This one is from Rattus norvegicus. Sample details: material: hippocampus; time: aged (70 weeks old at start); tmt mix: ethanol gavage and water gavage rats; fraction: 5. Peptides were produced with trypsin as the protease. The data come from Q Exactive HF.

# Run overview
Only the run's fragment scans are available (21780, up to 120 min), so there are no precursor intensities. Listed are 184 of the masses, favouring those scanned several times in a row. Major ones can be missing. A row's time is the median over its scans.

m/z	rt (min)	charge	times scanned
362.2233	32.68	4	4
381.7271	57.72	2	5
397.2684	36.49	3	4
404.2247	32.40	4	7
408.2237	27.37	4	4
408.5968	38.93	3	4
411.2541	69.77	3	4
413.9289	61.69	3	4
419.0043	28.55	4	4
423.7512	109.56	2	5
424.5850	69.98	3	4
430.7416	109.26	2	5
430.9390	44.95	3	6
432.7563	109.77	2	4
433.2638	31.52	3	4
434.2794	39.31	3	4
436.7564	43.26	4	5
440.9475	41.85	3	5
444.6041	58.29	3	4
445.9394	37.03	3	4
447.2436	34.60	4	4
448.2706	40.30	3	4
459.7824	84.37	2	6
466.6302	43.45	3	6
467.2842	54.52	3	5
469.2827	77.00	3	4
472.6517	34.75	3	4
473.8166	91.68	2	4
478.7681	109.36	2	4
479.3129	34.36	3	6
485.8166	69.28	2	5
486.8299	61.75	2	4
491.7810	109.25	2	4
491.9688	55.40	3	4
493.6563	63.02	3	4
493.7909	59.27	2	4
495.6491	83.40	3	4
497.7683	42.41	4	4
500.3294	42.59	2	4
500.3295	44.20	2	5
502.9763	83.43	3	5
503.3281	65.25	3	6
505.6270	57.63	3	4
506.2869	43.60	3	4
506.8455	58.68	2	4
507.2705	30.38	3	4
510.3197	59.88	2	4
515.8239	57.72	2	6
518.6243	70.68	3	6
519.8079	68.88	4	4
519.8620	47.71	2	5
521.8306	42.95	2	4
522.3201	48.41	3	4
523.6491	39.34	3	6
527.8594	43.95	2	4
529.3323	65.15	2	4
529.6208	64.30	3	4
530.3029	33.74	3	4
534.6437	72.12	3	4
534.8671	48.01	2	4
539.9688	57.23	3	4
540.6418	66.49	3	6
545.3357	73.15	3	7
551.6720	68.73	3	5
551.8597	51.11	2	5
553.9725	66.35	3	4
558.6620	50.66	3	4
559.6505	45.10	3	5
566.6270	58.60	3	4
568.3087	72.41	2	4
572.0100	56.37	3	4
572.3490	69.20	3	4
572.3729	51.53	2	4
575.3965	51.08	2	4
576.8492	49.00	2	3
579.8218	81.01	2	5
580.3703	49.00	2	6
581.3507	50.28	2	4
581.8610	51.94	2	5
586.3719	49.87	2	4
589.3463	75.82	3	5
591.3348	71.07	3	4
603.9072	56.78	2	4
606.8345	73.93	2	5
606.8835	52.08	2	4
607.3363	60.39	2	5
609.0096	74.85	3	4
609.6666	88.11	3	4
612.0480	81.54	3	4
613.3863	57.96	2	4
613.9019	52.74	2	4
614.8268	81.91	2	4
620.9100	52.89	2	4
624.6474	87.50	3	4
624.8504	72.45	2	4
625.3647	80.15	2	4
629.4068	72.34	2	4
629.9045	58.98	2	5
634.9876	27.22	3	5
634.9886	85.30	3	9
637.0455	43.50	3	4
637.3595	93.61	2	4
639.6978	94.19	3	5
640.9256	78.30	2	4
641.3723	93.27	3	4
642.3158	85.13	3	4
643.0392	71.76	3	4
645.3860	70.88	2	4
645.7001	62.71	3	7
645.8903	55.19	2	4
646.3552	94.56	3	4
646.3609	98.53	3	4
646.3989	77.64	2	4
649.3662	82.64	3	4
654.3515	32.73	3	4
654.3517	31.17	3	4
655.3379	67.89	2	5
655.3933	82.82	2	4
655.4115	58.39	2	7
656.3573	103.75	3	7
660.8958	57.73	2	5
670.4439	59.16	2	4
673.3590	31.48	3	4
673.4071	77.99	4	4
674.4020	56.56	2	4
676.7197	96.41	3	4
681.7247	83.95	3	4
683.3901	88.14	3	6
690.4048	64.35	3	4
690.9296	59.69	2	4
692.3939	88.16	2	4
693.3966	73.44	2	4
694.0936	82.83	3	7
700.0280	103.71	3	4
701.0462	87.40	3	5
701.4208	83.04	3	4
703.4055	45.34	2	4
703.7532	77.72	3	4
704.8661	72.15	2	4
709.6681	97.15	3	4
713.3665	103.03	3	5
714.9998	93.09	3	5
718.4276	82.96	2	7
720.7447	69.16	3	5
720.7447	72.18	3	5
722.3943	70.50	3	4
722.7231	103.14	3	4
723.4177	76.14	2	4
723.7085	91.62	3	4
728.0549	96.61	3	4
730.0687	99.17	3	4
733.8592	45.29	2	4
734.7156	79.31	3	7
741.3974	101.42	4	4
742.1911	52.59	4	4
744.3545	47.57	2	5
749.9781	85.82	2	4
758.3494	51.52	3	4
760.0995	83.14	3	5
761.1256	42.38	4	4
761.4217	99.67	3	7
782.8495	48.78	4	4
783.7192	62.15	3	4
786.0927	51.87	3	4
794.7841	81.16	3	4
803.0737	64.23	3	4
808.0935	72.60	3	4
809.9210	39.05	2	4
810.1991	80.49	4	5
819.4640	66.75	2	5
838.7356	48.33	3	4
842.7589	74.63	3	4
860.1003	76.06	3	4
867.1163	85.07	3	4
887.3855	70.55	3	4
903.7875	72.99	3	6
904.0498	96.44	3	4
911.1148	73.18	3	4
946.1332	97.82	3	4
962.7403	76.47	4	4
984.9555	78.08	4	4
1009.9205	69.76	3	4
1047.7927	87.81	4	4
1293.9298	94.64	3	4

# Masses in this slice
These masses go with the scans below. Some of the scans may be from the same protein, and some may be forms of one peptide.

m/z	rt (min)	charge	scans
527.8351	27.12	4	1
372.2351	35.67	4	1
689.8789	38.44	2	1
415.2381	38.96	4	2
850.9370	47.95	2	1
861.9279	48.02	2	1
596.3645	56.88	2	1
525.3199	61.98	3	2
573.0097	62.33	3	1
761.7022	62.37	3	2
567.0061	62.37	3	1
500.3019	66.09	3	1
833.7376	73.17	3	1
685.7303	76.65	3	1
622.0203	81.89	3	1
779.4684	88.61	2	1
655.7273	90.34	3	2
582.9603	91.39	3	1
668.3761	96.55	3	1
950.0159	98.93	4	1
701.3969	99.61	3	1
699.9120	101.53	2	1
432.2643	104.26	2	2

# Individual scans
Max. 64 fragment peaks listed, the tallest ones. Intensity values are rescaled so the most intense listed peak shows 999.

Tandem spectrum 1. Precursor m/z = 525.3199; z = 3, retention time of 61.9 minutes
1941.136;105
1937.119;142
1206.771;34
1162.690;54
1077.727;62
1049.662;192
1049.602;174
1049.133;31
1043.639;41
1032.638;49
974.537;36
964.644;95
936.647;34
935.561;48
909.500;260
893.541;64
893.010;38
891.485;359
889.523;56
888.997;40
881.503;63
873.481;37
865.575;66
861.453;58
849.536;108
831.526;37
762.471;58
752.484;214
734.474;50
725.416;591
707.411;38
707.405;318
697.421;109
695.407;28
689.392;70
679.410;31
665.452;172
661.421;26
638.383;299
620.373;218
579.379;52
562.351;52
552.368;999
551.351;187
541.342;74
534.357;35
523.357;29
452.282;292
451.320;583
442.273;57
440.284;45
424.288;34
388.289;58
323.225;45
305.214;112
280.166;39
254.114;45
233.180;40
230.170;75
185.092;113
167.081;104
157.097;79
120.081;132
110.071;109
Best candidate: (+304.21)-FVSSPSITK(+304.21) [0.99]
Identified fragments:
  552.368 y2
  725.416 b4
  451.320 y1
  891.485 b6-H2O
  707.405 b4-H2O
  638.383 b3
  452.282 b1
  909.500 b6
  620.373 b3-H2O
  752.484 y4
  551.351 b2
  665.452 y3
  120.081 immonium F
  185.092 int. SP
  305.214 cleaved tag
  697.421 a4
  849.536 y5
  167.081 int. SP-H2O
  157.097 int. SP-CO
  881.503 a6
  734.474 y4-H2O
  831.526 y5-H2O
  534.357 y2-H2O
  424.288 a1
  523.357 a2

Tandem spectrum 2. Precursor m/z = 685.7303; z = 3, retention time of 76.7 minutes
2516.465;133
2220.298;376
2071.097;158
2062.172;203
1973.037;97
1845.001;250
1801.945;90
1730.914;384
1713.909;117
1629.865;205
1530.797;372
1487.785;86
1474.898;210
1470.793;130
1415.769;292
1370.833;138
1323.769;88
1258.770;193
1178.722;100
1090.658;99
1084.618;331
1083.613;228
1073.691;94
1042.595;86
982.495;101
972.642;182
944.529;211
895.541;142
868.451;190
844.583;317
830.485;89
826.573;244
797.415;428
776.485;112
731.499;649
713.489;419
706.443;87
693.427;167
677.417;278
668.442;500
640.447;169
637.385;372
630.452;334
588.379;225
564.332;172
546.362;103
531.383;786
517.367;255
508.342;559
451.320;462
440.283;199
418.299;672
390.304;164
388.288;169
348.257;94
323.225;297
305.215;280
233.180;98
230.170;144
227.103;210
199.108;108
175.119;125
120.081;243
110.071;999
Best candidate: (+304.21)-LVLTLQTNAC(+57.02)EGK(+304.21) [0.99]
Identified fragments:
  418.299 b1
  731.499 b4
  508.342 y2
  451.320 y1
  797.415 y4
  713.489 b4-H2O
  637.385 y3
  630.452 b3
  844.583 b5
  305.215 cleaved tag
  517.367 b2
  826.573 b5-H2O
  1258.770 b9
  868.451 y5
  972.642 b6
  390.304 a1
  982.495 y6
  1073.691 b7

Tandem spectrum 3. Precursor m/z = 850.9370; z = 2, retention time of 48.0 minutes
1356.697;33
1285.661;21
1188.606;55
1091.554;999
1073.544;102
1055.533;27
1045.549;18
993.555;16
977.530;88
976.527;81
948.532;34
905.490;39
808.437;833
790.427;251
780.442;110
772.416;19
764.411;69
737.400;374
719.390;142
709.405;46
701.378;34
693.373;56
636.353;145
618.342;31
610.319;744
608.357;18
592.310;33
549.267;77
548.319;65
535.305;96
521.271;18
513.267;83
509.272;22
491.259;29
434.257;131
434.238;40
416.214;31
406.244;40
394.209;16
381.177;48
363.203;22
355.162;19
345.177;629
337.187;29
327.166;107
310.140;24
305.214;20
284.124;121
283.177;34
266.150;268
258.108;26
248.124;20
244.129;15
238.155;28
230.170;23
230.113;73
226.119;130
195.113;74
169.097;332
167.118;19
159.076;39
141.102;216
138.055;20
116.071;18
Best candidate: (+304.21)-ETTTAPADPPAPAGT [0.99]
Identified fragments:
  1091.554 b8
  808.437 b5
  610.319 y7
  345.177 y4
  737.400 b4
  169.097 int. AP
  266.150 int. PPA
  790.427 b5-H2O
  141.102 int. AP-CO
  636.353 b3
  719.390 b4-H2O
  434.257 b1
  226.119 int. PAG
  284.124 int. PAD
  780.442 a5
  327.166 y4-H2O
  1073.544 b8-H2O
  535.305 b2
  977.530 b7 iso1
  513.267 y6
  976.527 b7
  549.267 int. PADPPA
  195.113 int. PP
  230.113 y3-H2O
  1188.606 b9
  381.177 int. PADP
  709.405 a4
  434.238 int. PPAPA
  905.490 b6
  159.076 y2-H2O
  948.532 a7
  1356.697 b11
  592.310 y7-H2O
  416.214 y5
  618.342 b3-H2O
  337.187 int. PAPA
  491.259 int. PPAPAG
  310.140 int. DPP
  363.203 int. PPAP
  1285.661 b10
  248.124 y3
  305.214 cleaved tag
  167.118 int. PP-CO
  355.162 int. APAD
  608.357 a3
  394.209 int. PAPAG

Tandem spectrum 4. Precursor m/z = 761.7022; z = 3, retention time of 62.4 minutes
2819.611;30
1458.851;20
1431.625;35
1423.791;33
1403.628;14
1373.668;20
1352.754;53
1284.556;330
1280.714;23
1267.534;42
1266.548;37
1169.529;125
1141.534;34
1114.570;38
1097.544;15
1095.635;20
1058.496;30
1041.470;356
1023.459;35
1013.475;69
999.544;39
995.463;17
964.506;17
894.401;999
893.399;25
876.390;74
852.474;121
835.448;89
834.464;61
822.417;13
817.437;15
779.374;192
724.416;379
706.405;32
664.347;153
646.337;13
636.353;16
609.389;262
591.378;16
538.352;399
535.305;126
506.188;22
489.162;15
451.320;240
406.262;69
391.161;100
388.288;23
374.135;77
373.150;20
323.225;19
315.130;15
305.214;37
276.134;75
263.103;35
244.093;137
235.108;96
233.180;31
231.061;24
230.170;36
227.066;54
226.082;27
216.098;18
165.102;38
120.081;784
Best candidate: (+304.21)-TEEDDFQDFQDASK(+304.21) [0.99]
Identified fragments:
  894.401 b5
  120.081 immonium F
  538.352 y2
  724.416 y4
  1041.470 b6
  1284.556 b8
  609.389 y3
  451.320 y1
  779.374 b4
  664.347 b3
  244.093 int. QD
  535.305 b2
  1169.529 b7
  852.474 y5
  391.161 int. DFQ
  235.108 int. DF-CO
  835.448 y5-NH3
  276.134 int. FQ
  876.390 b5-H2O
  1013.475 a6
  406.262 b1
  834.464 y5-H2O
  1267.534 b8-NH3
  999.544 y6
  1114.570 y7
  305.214 cleaved tag
  1266.548 b8-H2O
  1023.459 b6-H2O
  1431.625 b9
  263.103 int. DF
  1141.534 a7
  706.405 y4-H2O
  231.061 int. DD
  506.188 int. DDFQ
  216.098 int. QD-CO
  591.378 y3-H2O
  636.353 a3
  315.130 int. QDA
  1097.544 y7-NH3
  1403.628 a9
  646.337 b3-H2O

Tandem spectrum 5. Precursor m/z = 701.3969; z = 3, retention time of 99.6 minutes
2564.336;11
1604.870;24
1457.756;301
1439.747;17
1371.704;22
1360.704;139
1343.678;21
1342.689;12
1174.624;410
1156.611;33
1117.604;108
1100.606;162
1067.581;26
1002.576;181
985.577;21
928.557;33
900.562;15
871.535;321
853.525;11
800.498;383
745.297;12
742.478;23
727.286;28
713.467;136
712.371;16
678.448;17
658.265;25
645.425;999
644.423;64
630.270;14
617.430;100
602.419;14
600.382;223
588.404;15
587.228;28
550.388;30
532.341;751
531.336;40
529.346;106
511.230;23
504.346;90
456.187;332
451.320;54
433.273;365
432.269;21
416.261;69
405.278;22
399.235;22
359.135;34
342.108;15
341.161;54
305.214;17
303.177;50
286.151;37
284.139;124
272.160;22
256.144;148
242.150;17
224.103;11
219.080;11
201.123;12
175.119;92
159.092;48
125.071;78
Best candidate: (+304.21)-QVIPWGDMASLALLQR [0.99]
Identified fragments:
  645.425 b3
  532.341 b2
  1174.624 y11
  800.498 y7
  433.273 b1
  456.187 int. PWGD
  871.535 y8
  1457.756 y13
  600.382 y5
  1002.576 y9
  1100.606 b7
  256.144 int. PW-CO
  1360.704 y12
  713.467 y6
  284.139 int. PW
  1117.604 y10
  529.346 y4
  617.430 a3
  175.119 y1
  504.346 a2
  416.261 y3
  341.161 int. PWG
  303.177 y2
  159.092 immonium W
  286.151 y2-NH3
  359.135 int. WGD
  928.557 b5
  1156.611 y11-H2O
  587.228 int. PWGDM
  658.265 int. PWGDMA
  742.478 b4
  405.278 a1
  399.235 y3-NH3
  1371.704 b10-H2O
  272.160 int. ASL
  985.577 b6
  1343.678 y12-NH3
  305.214 cleaved tag
  242.150 int. LQ
  1439.747 y13-H2O
  900.562 a5
  1342.689 y12-H2O
  201.123 int. SL
  853.525 y8-H2O

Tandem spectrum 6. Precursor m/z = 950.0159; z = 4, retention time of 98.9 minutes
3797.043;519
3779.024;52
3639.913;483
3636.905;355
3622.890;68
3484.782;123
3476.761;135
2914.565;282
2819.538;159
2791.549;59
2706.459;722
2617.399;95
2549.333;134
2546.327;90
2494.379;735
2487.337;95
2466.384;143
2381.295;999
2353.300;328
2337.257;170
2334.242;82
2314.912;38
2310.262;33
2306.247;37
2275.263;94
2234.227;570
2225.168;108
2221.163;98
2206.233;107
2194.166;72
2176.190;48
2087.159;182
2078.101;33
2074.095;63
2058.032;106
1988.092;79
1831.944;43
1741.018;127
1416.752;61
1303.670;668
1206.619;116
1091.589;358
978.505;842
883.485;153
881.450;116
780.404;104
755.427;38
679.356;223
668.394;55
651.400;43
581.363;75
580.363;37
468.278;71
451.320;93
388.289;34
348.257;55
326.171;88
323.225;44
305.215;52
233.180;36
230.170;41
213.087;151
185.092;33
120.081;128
Best candidate: unknown

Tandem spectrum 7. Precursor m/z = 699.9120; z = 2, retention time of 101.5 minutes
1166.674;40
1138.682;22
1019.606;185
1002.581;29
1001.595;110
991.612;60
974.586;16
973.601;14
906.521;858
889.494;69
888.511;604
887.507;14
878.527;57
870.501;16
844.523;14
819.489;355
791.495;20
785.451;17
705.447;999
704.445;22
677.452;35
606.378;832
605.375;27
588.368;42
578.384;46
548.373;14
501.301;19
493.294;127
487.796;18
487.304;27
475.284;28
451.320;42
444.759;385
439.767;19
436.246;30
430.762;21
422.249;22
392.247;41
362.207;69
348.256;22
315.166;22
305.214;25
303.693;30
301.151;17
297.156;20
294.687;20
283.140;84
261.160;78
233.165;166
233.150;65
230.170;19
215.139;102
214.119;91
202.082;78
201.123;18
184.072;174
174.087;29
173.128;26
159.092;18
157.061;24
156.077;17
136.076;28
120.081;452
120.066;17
Best candidate: (+304.21)-STLVNSLFLT [0.99]
Identified fragments:
  705.447 b4
  906.521 b6
  606.378 b3
  888.511 b6-H2O
  120.081 immonium F
  819.489 b5
  1019.606 b7
  184.072 int. NS-H2O
  233.165 int. LF-CO
  493.294 b2
  1001.595 b7-H2O
  215.139 y2-H2O
  214.119 int. VN
  283.140 int. VNS-H2O
  261.160 int. LF
  202.082 int. NS
  362.207 y3-H2O
  889.494 b6-NH3
  233.150 y2
  991.612 a7
  878.527 a6
  578.384 a3
  588.368 b3-H2O
  392.247 b1
  1166.674 b8
  677.452 a4
  1002.581 b7-NH3
  174.087 int. NS-CO
  475.284 b2-H2O
  173.128 int. SL-CO
  305.214 cleaved tag
  1138.682 a8
  315.166 int. NSL
  297.156 int. NSL-H2O
  791.495 a5
  201.123 int. SL
  301.151 int. VNS
  120.066 y1

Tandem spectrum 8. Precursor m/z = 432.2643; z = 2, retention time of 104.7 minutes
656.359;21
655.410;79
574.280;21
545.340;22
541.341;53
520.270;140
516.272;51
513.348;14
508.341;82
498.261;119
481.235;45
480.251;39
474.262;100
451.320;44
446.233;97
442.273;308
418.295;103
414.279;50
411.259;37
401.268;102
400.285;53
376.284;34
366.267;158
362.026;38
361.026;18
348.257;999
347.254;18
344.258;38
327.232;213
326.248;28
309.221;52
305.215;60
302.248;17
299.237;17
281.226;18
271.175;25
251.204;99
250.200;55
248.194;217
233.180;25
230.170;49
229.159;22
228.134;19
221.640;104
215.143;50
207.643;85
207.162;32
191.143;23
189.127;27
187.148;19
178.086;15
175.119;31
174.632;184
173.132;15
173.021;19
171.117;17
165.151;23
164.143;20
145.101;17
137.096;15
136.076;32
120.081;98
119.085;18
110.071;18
Best candidate: no confident match

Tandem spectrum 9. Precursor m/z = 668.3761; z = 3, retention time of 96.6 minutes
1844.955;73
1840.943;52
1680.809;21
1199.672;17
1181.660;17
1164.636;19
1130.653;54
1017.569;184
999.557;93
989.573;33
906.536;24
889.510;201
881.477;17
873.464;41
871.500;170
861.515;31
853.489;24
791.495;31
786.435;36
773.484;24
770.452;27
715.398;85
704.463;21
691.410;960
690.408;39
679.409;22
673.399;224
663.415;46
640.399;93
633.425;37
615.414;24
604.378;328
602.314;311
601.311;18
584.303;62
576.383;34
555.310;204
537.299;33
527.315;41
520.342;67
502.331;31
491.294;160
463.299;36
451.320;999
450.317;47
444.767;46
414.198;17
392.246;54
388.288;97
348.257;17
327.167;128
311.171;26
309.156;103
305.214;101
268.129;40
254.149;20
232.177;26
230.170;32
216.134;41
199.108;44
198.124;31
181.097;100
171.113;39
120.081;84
Best candidate: (+304.21)-WLSPTQLSALC(+47.98)K(+304.21) [0.90]
Identified fragments:
  451.320 y1
  691.410 b3
  604.378 b2
  602.314 y2
  673.399 b3-H2O
  889.510 b5
  1017.569 b6
  871.500 b5-H2O
  491.294 b1
  327.167 int. PTQ
  309.156 int. PTQ-H2O
  305.214 cleaved tag
  181.097 int. PT-H2O
  999.557 b6-H2O
  715.398 y3
  584.303 y2-H2O
  1130.653 b7
  663.415 a3
  199.108 int. PT
  873.464 y5
  171.113 int. PT-CO
  786.435 y4
  463.299 a1
  576.383 a2
  989.573 a6
  861.515 a5
  770.452 b4-H2O
  414.198 int. SPTQ
  1199.672 b8-H2O

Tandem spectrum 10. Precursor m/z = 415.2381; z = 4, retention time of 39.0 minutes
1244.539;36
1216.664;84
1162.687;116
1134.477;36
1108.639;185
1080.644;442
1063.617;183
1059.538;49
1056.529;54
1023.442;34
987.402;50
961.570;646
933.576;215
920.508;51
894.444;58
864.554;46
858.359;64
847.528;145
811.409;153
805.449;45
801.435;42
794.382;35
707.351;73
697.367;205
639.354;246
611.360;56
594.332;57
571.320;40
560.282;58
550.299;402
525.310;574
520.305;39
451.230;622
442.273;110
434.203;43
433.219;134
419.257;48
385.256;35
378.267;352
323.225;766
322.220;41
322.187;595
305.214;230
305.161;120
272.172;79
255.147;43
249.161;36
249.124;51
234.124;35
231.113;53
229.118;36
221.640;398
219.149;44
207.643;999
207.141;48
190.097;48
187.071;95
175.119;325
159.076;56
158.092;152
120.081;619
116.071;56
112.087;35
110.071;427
Best candidate: none found

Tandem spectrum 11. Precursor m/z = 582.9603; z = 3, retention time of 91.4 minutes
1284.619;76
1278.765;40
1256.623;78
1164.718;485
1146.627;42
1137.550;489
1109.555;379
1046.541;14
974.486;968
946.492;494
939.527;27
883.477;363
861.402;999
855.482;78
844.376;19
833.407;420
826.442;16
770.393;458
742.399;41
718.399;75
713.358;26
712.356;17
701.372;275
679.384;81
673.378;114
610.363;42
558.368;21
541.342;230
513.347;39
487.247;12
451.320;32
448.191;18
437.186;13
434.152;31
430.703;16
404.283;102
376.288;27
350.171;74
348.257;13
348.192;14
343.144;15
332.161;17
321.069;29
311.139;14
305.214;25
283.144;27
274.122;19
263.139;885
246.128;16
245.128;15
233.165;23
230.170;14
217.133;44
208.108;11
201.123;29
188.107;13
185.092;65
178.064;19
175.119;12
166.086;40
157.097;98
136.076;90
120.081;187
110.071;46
Best candidate: (+304.21)-VHC(+57.02)C(+57.02)LYFISPF [0.99]
Identified fragments:
  861.402 b4
  974.486 b5
  263.139 y2
  946.492 a5
  1137.550 b6
  833.407 a4
  1109.555 a6
  701.372 b3
  541.342 b2
  120.081 immonium F
  673.378 a3
  404.283 b1
  157.097 int. SP-CO
  136.076 immonium Y
  1256.623 a7
  1284.619 b7
  350.171 y3
  185.092 int. SP
  110.071 immonium H
  166.086 y1
  513.347 a2
  434.152 int. C(+57.02)C(+57.02)L
  201.123 int. IS
  321.069 int. C(+57.02)C(+57.02)
  283.144 int. YF-CO
  376.288 a1
  305.214 cleaved tag
  274.122 int. C(+57.02)L
  332.161 y3-H2O
  246.128 int. C(+57.02)L-CO
  245.128 y2-H2O
  311.139 int. YF
  348.192 int. FIS
  437.186 int. C(+57.02)LY

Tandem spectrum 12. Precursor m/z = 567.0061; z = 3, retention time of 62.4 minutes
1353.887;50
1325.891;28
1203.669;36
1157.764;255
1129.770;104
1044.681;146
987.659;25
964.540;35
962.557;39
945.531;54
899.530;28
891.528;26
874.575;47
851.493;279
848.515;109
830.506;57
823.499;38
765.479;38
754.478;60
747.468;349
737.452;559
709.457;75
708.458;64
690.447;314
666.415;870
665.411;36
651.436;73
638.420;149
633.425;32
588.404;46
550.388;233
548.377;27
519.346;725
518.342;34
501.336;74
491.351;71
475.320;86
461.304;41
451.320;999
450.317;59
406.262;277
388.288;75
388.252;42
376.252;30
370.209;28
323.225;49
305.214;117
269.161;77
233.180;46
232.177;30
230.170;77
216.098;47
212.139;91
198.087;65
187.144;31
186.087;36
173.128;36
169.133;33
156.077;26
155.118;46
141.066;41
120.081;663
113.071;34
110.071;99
Best candidate: none found

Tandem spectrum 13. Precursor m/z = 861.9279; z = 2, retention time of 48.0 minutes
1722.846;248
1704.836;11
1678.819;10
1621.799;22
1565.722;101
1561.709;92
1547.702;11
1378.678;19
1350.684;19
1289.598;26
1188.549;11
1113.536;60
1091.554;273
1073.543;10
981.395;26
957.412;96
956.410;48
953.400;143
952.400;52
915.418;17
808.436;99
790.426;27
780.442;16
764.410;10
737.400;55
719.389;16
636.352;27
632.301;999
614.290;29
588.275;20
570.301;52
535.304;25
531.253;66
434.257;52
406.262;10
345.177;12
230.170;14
Compared with scan 3, this peptide measures about 21.98 Da heavier. The peaks in common include scan 3's b1, b2, b3, b4, b5 and y4. Moved by the same mass: that scan's b8 to 1113.536, b11 to 1378.678.
Best candidate: (+304.21)-ETTTAPADPPAPAGT plus a sodium ion in place of a proton (+21.982 Da), site not determined [0.90]
Identified fragments:
  1722.846 prec
  808.436 b5
  1113.536 b8
  737.400 b4
  434.257 b1
  636.352 b3
  790.426 b5-H2O
  1289.598 y14
  535.304 b2
  1350.684 a11
  1378.678 b11
  915.418 y10
  719.389 b4-H2O
  780.442 a5
  345.177 y4
  1188.549 y13
  406.262 a1

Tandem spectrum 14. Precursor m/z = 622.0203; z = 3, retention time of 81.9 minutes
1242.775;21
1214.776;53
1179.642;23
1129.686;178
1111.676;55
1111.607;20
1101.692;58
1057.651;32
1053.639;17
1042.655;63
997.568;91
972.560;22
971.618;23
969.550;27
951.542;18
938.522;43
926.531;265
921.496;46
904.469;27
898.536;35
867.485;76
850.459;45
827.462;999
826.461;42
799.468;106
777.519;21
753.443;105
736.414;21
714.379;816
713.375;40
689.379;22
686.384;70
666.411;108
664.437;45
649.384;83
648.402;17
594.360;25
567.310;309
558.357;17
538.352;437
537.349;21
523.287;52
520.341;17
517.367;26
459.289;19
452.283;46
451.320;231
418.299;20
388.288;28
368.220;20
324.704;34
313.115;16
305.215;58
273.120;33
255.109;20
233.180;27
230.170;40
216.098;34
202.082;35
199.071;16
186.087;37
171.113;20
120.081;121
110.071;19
Best candidate: (+304.21)-FDFLVANSQSK(+304.21) [0.99]
Identified fragments:
  827.462 b4
  714.379 b3
  538.352 y2
  567.310 b2
  926.531 b5
  451.320 y1
  120.081 immonium F
  666.411 y3
  799.468 a4
  753.443 y4
  997.568 b6
  867.485 y5
  686.384 a3
  305.215 cleaved tag
  452.283 b1
  921.496 y6-NH3
  850.459 y5-NH3
  938.522 y6
  186.087 int. AN
  898.536 a5
  202.082 int. NS
  216.098 int. SQ
  324.704 y3-H2O(2+)
  273.120 int. ANS
  736.414 y4-NH3
  171.113 int. VA
  368.220 y4-H2O(2+)
  255.109 int. ANS-H2O
  1111.607 b7
  520.341 y2-H2O
  648.402 y3-H2O

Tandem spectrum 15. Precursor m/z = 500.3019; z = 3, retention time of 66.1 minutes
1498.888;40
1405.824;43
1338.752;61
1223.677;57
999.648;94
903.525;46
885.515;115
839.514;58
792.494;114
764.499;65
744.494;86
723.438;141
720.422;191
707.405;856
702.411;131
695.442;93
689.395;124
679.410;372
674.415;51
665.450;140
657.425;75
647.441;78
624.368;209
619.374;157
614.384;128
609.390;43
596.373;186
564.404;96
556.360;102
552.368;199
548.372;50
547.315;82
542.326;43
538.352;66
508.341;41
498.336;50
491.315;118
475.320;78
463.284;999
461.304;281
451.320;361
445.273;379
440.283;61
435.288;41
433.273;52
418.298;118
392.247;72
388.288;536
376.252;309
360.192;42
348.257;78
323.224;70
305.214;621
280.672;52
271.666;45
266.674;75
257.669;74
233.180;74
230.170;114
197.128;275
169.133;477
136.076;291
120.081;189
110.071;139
Best candidate: no confident match

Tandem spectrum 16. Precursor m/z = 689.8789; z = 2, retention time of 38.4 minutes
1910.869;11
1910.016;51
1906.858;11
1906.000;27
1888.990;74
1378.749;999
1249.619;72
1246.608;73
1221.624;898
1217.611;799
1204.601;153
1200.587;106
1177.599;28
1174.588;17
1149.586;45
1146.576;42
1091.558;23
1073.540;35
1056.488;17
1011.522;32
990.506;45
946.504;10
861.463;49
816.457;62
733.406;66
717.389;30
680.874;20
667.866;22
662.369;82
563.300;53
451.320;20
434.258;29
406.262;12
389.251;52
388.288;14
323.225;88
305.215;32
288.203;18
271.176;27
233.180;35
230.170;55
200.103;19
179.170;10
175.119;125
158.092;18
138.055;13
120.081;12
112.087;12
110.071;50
Best candidate: (+304.21)-EEVAQETLR [0.99]
Identified fragments:
  1378.749 prec
  175.119 y1
  662.369 b3
  733.406 b4
  816.457 y7
  563.300 b2
  389.251 y3
  861.463 b5
  990.506 b6
  1073.540 b7-H2O
  305.215 cleaved tag
  717.389 y6
  434.258 b1
  271.176 y2-NH3
  1091.558 b7
  680.874 prec-H2O(2+)
  158.092 y1-NH3
  288.203 y2
  112.087 immonium R-NH3
  406.262 a1

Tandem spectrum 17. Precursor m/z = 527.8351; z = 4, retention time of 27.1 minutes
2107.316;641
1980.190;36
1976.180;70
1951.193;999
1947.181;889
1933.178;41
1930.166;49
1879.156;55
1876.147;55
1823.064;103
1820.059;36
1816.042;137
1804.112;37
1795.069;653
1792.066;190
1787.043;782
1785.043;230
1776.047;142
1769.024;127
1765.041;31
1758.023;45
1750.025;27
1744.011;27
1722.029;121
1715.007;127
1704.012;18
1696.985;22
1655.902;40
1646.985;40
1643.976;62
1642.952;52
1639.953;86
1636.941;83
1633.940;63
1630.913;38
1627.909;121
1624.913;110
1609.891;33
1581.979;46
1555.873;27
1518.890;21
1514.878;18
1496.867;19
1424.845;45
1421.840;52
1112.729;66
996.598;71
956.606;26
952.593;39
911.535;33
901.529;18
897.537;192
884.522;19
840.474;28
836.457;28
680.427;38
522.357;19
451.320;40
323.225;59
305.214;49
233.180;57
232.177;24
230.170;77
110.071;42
Best candidate: (+304.21)-GSK(+304.21)N(+0.98)K(+304.21)GTAK(+304.21) [0.60] / something else [0.40]
Identified fragments:
  996.598 b4
  1112.729 y5
  305.214 cleaved tag
  451.320 y1
  680.427 y4
  522.357 y2

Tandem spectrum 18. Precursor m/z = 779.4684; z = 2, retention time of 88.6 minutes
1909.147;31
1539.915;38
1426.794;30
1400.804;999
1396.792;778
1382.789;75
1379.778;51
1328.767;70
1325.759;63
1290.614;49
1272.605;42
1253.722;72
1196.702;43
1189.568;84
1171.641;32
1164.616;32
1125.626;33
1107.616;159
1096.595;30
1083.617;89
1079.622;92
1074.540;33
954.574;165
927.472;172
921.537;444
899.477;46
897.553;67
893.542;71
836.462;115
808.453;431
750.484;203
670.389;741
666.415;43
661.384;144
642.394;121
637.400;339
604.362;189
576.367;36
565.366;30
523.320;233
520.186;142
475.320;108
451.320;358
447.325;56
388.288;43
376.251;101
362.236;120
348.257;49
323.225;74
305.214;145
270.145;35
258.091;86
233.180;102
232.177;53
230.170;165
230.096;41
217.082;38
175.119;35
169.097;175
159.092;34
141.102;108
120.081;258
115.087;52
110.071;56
Best candidate: (+304.21)-GLEGFLWK(+304.21) [0.99]
Identified fragments:
  921.537 b6
  808.453 b5
  451.320 y1
  637.400 y2
  120.081 immonium F
  750.484 y3
  604.362 b3
  954.574 y5
  1107.616 b7
  305.214 cleaved tag
  661.384 b4
  362.236 b1
  475.320 b2
  1079.622 a7
  1083.617 y6
  893.542 a6
  897.553 y4
  447.325 a2
  1196.702 y7
  576.367 a3
  159.092 immonium W

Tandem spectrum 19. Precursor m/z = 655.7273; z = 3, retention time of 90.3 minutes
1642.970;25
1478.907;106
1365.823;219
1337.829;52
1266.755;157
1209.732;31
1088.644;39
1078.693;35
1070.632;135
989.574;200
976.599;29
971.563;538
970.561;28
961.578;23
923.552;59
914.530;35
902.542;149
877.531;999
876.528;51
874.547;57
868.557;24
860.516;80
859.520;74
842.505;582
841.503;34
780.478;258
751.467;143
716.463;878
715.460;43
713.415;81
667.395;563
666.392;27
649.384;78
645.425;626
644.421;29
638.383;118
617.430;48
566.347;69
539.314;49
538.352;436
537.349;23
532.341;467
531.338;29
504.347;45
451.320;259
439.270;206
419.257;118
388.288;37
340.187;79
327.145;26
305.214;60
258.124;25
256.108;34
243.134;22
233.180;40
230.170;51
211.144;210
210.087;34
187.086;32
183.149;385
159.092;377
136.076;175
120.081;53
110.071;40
Best candidate: (+304.21)-NLIAWSVPLESK(+304.21) [0.99]
Identified fragments:
  877.531 y5
  716.463 b4
  645.425 b3
  667.395 y3
  971.563 b6-H2O
  532.341 b2
  538.352 y2
  183.149 int. PL-CO
  159.092 immonium W
  451.320 y1
  780.478 y4
  211.144 int. PL
  439.270 y5(2+)
  989.574 b6
  902.542 b5
  1070.632 b7-H2O
  419.257 b1
  860.516 y5-H2O iso1
  340.187 int. PLE
  649.384 y3-H2O
  859.520 y5-H2O
  305.214 cleaved tag
  874.547 a5
  617.430 a3
  504.347 a2
  1088.644 b7
  976.599 y6
  258.124 int. AW
  961.578 a6
  243.134 int. LE
Probable co-eluting peptide: (+304.21)-YAVLYQPLFDK(+304.21)/3 at m/z 655.72, with b2 539.314, y2 566.347, b3 638.383, y3 713.415, b4 751.467, b5 914.530, y5 923.552

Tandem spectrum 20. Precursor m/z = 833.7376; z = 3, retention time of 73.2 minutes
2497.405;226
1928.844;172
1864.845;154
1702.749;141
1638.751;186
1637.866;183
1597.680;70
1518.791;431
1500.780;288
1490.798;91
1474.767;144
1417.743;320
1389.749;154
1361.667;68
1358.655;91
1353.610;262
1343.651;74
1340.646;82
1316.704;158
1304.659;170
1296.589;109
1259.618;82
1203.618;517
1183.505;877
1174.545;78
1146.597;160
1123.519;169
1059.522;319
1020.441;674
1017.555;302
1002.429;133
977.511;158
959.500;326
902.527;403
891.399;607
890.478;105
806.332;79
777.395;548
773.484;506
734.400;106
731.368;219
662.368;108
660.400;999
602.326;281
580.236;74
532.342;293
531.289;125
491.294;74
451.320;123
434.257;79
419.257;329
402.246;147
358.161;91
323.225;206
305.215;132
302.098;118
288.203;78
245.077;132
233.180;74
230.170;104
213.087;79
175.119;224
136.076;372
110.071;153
Best candidate: (+304.21)-NIQLEDEGLYEC(+57.02)EAENIR [0.99]
Identified fragments:
  660.400 b3
  1183.505 y9
  1020.441 y8
  891.399 y7
  1203.618 b8
  773.484 b4
  902.527 b5
  136.076 immonium Y
  419.257 b1
  1017.555 b6
  532.342 b2
  602.326 y5
  1353.610 y11
  175.119 y1
  731.368 y6
  1146.597 b7
  1316.704 b9
  402.246 y3
  1002.429 y8-H2O
  245.077 int. ED
  305.215 cleaved tag
  531.289 y4
  302.098 int. DEG
  1296.589 y10
  358.161 int. LED
  288.203 y2
  1597.680 y13

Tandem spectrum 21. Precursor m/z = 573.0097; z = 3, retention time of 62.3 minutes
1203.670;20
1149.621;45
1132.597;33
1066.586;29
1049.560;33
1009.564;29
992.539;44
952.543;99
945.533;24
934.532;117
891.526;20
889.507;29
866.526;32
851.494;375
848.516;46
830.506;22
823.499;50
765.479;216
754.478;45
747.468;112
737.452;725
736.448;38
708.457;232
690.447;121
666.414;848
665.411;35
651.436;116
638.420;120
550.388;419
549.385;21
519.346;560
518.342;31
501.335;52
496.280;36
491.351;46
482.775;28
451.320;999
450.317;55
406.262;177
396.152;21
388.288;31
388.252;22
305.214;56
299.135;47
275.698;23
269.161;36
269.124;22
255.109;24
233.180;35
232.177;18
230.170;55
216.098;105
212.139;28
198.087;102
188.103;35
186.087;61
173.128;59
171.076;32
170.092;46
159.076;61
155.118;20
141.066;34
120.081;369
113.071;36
Best candidate: (+304.21)-TLFANTGGTVK(+304.21) [0.99]
Identified fragments:
  451.320 y1
  666.414 b3
  737.452 b4
  519.346 b2
  550.388 y2
  851.494 b5
  120.081 immonium F
  708.457 y4
  765.479 y5
  406.262 b1
  690.447 y4-H2O
  638.420 a3
  934.532 b6-H2O
  651.436 y3
  747.468 y5-H2O
  216.098 int. NT
  198.087 int. NT-H2O
  952.543 b6
  186.087 int. AN
  159.076 int. TG
  305.214 cleaved tag
  501.335 b2-H2O
  823.499 a5
  491.351 a2
  848.516 y6-H2O
  1149.621 b9-H2O
  992.539 b7-NH3
  188.103 int. NT-CO
  141.066 int. TG-H2O
  1049.560 b8-NH3
  866.526 y6
  1066.586 b8
  1009.564 b7
  275.698 y2(2+)

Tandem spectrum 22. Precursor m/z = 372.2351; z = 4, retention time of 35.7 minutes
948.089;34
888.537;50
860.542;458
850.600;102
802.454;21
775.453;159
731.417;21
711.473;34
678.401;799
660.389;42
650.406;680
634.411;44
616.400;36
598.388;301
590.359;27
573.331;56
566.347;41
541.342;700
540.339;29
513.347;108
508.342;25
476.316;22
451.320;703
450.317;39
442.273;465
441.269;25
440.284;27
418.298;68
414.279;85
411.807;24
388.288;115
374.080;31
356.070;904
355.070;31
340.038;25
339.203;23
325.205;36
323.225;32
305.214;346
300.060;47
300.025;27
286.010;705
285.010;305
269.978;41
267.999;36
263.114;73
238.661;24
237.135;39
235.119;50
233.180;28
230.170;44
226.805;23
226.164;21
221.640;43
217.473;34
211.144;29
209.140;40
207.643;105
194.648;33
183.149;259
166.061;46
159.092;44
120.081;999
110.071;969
Best candidate: (+304.21)-HVHPLFK(+304.21) [0.99]
Identified fragments:
  120.081 immonium F
  110.071 immonium H
  678.401 b3
  451.320 y1
  541.342 b2
  650.406 a3
  442.273 b1
  860.542 a5
  305.214 cleaved tag
  598.388 y2
  183.149 int. PL-CO
  775.453 b4
  513.347 a2
  414.279 a1
  235.119 int. HP
  888.537 b5
  221.640 b1(2+)
  660.389 b3-H2O
  209.140 int. VH-CO
  237.135 int. VH
  711.473 y3
  211.144 int. PL
  226.805 b3(3+)
  226.164 y1(2+)

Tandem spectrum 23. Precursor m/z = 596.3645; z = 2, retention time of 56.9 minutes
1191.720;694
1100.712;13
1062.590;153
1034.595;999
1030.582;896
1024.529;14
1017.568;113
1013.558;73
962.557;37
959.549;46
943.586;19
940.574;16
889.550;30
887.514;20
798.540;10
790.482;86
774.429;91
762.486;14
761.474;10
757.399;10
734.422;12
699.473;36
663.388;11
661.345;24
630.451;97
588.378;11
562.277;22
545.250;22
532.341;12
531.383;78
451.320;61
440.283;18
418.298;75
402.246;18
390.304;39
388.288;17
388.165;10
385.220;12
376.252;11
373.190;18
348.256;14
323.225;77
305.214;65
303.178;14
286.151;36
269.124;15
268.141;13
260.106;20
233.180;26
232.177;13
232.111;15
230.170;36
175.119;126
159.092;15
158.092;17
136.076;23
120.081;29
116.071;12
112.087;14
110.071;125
Best candidate: (+304.21)-ILVC(+57.02)VQR [0.80] / (+304.21)-LLVC(+57.02)VQR [0.15]
I/L variants: identical fragment masses.
Identified fragments (first sequence):
  1191.720 prec
  175.119 y1
  630.451 b3
  774.429 y6
  790.482 b4
  531.383 b2
  418.298 b1
  305.214 cleaved tag
  390.304 a1
  286.151 y2-NH3
  889.550 b5
  661.345 y5
  562.277 y4
  545.250 y4-NH3
  402.246 y3
  158.092 y1-NH3
  762.486 a4
  112.087 immonium R-NH3
  303.178 y2
  385.220 y3-NH3
  757.399 y6-NH3

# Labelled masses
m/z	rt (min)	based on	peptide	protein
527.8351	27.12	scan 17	(+304.21)-GSK(+304.21)N(+0.98)K(+304.21)GTAK(+304.21) (uncertain)	Hmga1, if the peptide is right
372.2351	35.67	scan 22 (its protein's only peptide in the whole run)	(+304.21)-HVHPLFK(+304.21)	Ercc3 (rests on one peptide)
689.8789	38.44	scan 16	(+304.21)-EEVAQETLR	Tor1aip2
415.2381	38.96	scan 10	unknown	-
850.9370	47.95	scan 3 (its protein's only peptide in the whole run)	(+304.21)-ETTTAPADPPAPAGT	Clpp (rests on one peptide)
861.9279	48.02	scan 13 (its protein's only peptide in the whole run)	(+304.21)-ETTTAPADPPAPAGT + a sodium ion in place of a proton (+21.982 Da) (site open)	Clpp (rests on one peptide)
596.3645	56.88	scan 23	(+304.21)-ILVC(+57.02)VQR (I or L uncertain)	Nemf
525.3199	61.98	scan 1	(+304.21)-FVSSPSITK(+304.21)	Cntn1
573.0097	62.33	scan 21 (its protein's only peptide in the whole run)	(+304.21)-TLFANTGGTVK(+304.21)	Ptbp2 (rests on one peptide)
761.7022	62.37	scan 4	(+304.21)-TEEDDFQDFQDASK(+304.21)	Synrg
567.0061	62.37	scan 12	unknown	-
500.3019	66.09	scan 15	unknown	-
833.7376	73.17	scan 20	(+304.21)-NIQLEDEGLYEC(+57.02)EAENIR	Cntn1
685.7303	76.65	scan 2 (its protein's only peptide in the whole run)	(+304.21)-LVLTLQTNAC(+57.02)EGK(+304.21)	Pcsk2 (rests on one peptide)
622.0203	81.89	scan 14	(+304.21)-FDFLVANSQSK(+304.21)	Synrg
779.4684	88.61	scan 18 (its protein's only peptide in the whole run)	(+304.21)-GLEGFLWK(+304.21)	Nid1 (rests on one peptide)
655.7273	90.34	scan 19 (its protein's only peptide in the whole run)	(+304.21)-NLIAWSVPLESK(+304.21)	Scaper (rests on one peptide)
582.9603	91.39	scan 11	(+304.21)-VHC(+57.02)C(+57.02)LYFISPF	Septin4 (or a close relative)
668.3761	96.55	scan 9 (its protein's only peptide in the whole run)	(+304.21)-WLSPTQLSALC(+47.98)K(+304.21)	Rnf14 (rests on one peptide)
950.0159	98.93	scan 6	unknown	-
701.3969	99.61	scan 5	(+304.21)-QVIPWGDMASLALLQR	Vps29
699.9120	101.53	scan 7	(+304.21)-STLVNSLFLT	Septin4
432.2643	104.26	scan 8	unknown	-

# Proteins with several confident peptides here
- Scans 1 and 20: 2 peptides of Contactin-1 (Cntn1, Q63198). These scans cover residues 212-220 and 299-316 of its 1021 residues.
- Scans 4 and 14: 2 peptides of Synergin gamma (Synrg, Q9JKC9). These scans cover residues 551-564 and 1052-1062 of its 1329 residues.
- Scans 7 and 11: 2 peptides of Septin-4 (Septin4, A0A096MJN4). These scans cover residues 139-148 and 234-244 of its 459 residues. 1 of the peptides could also come from a close relative.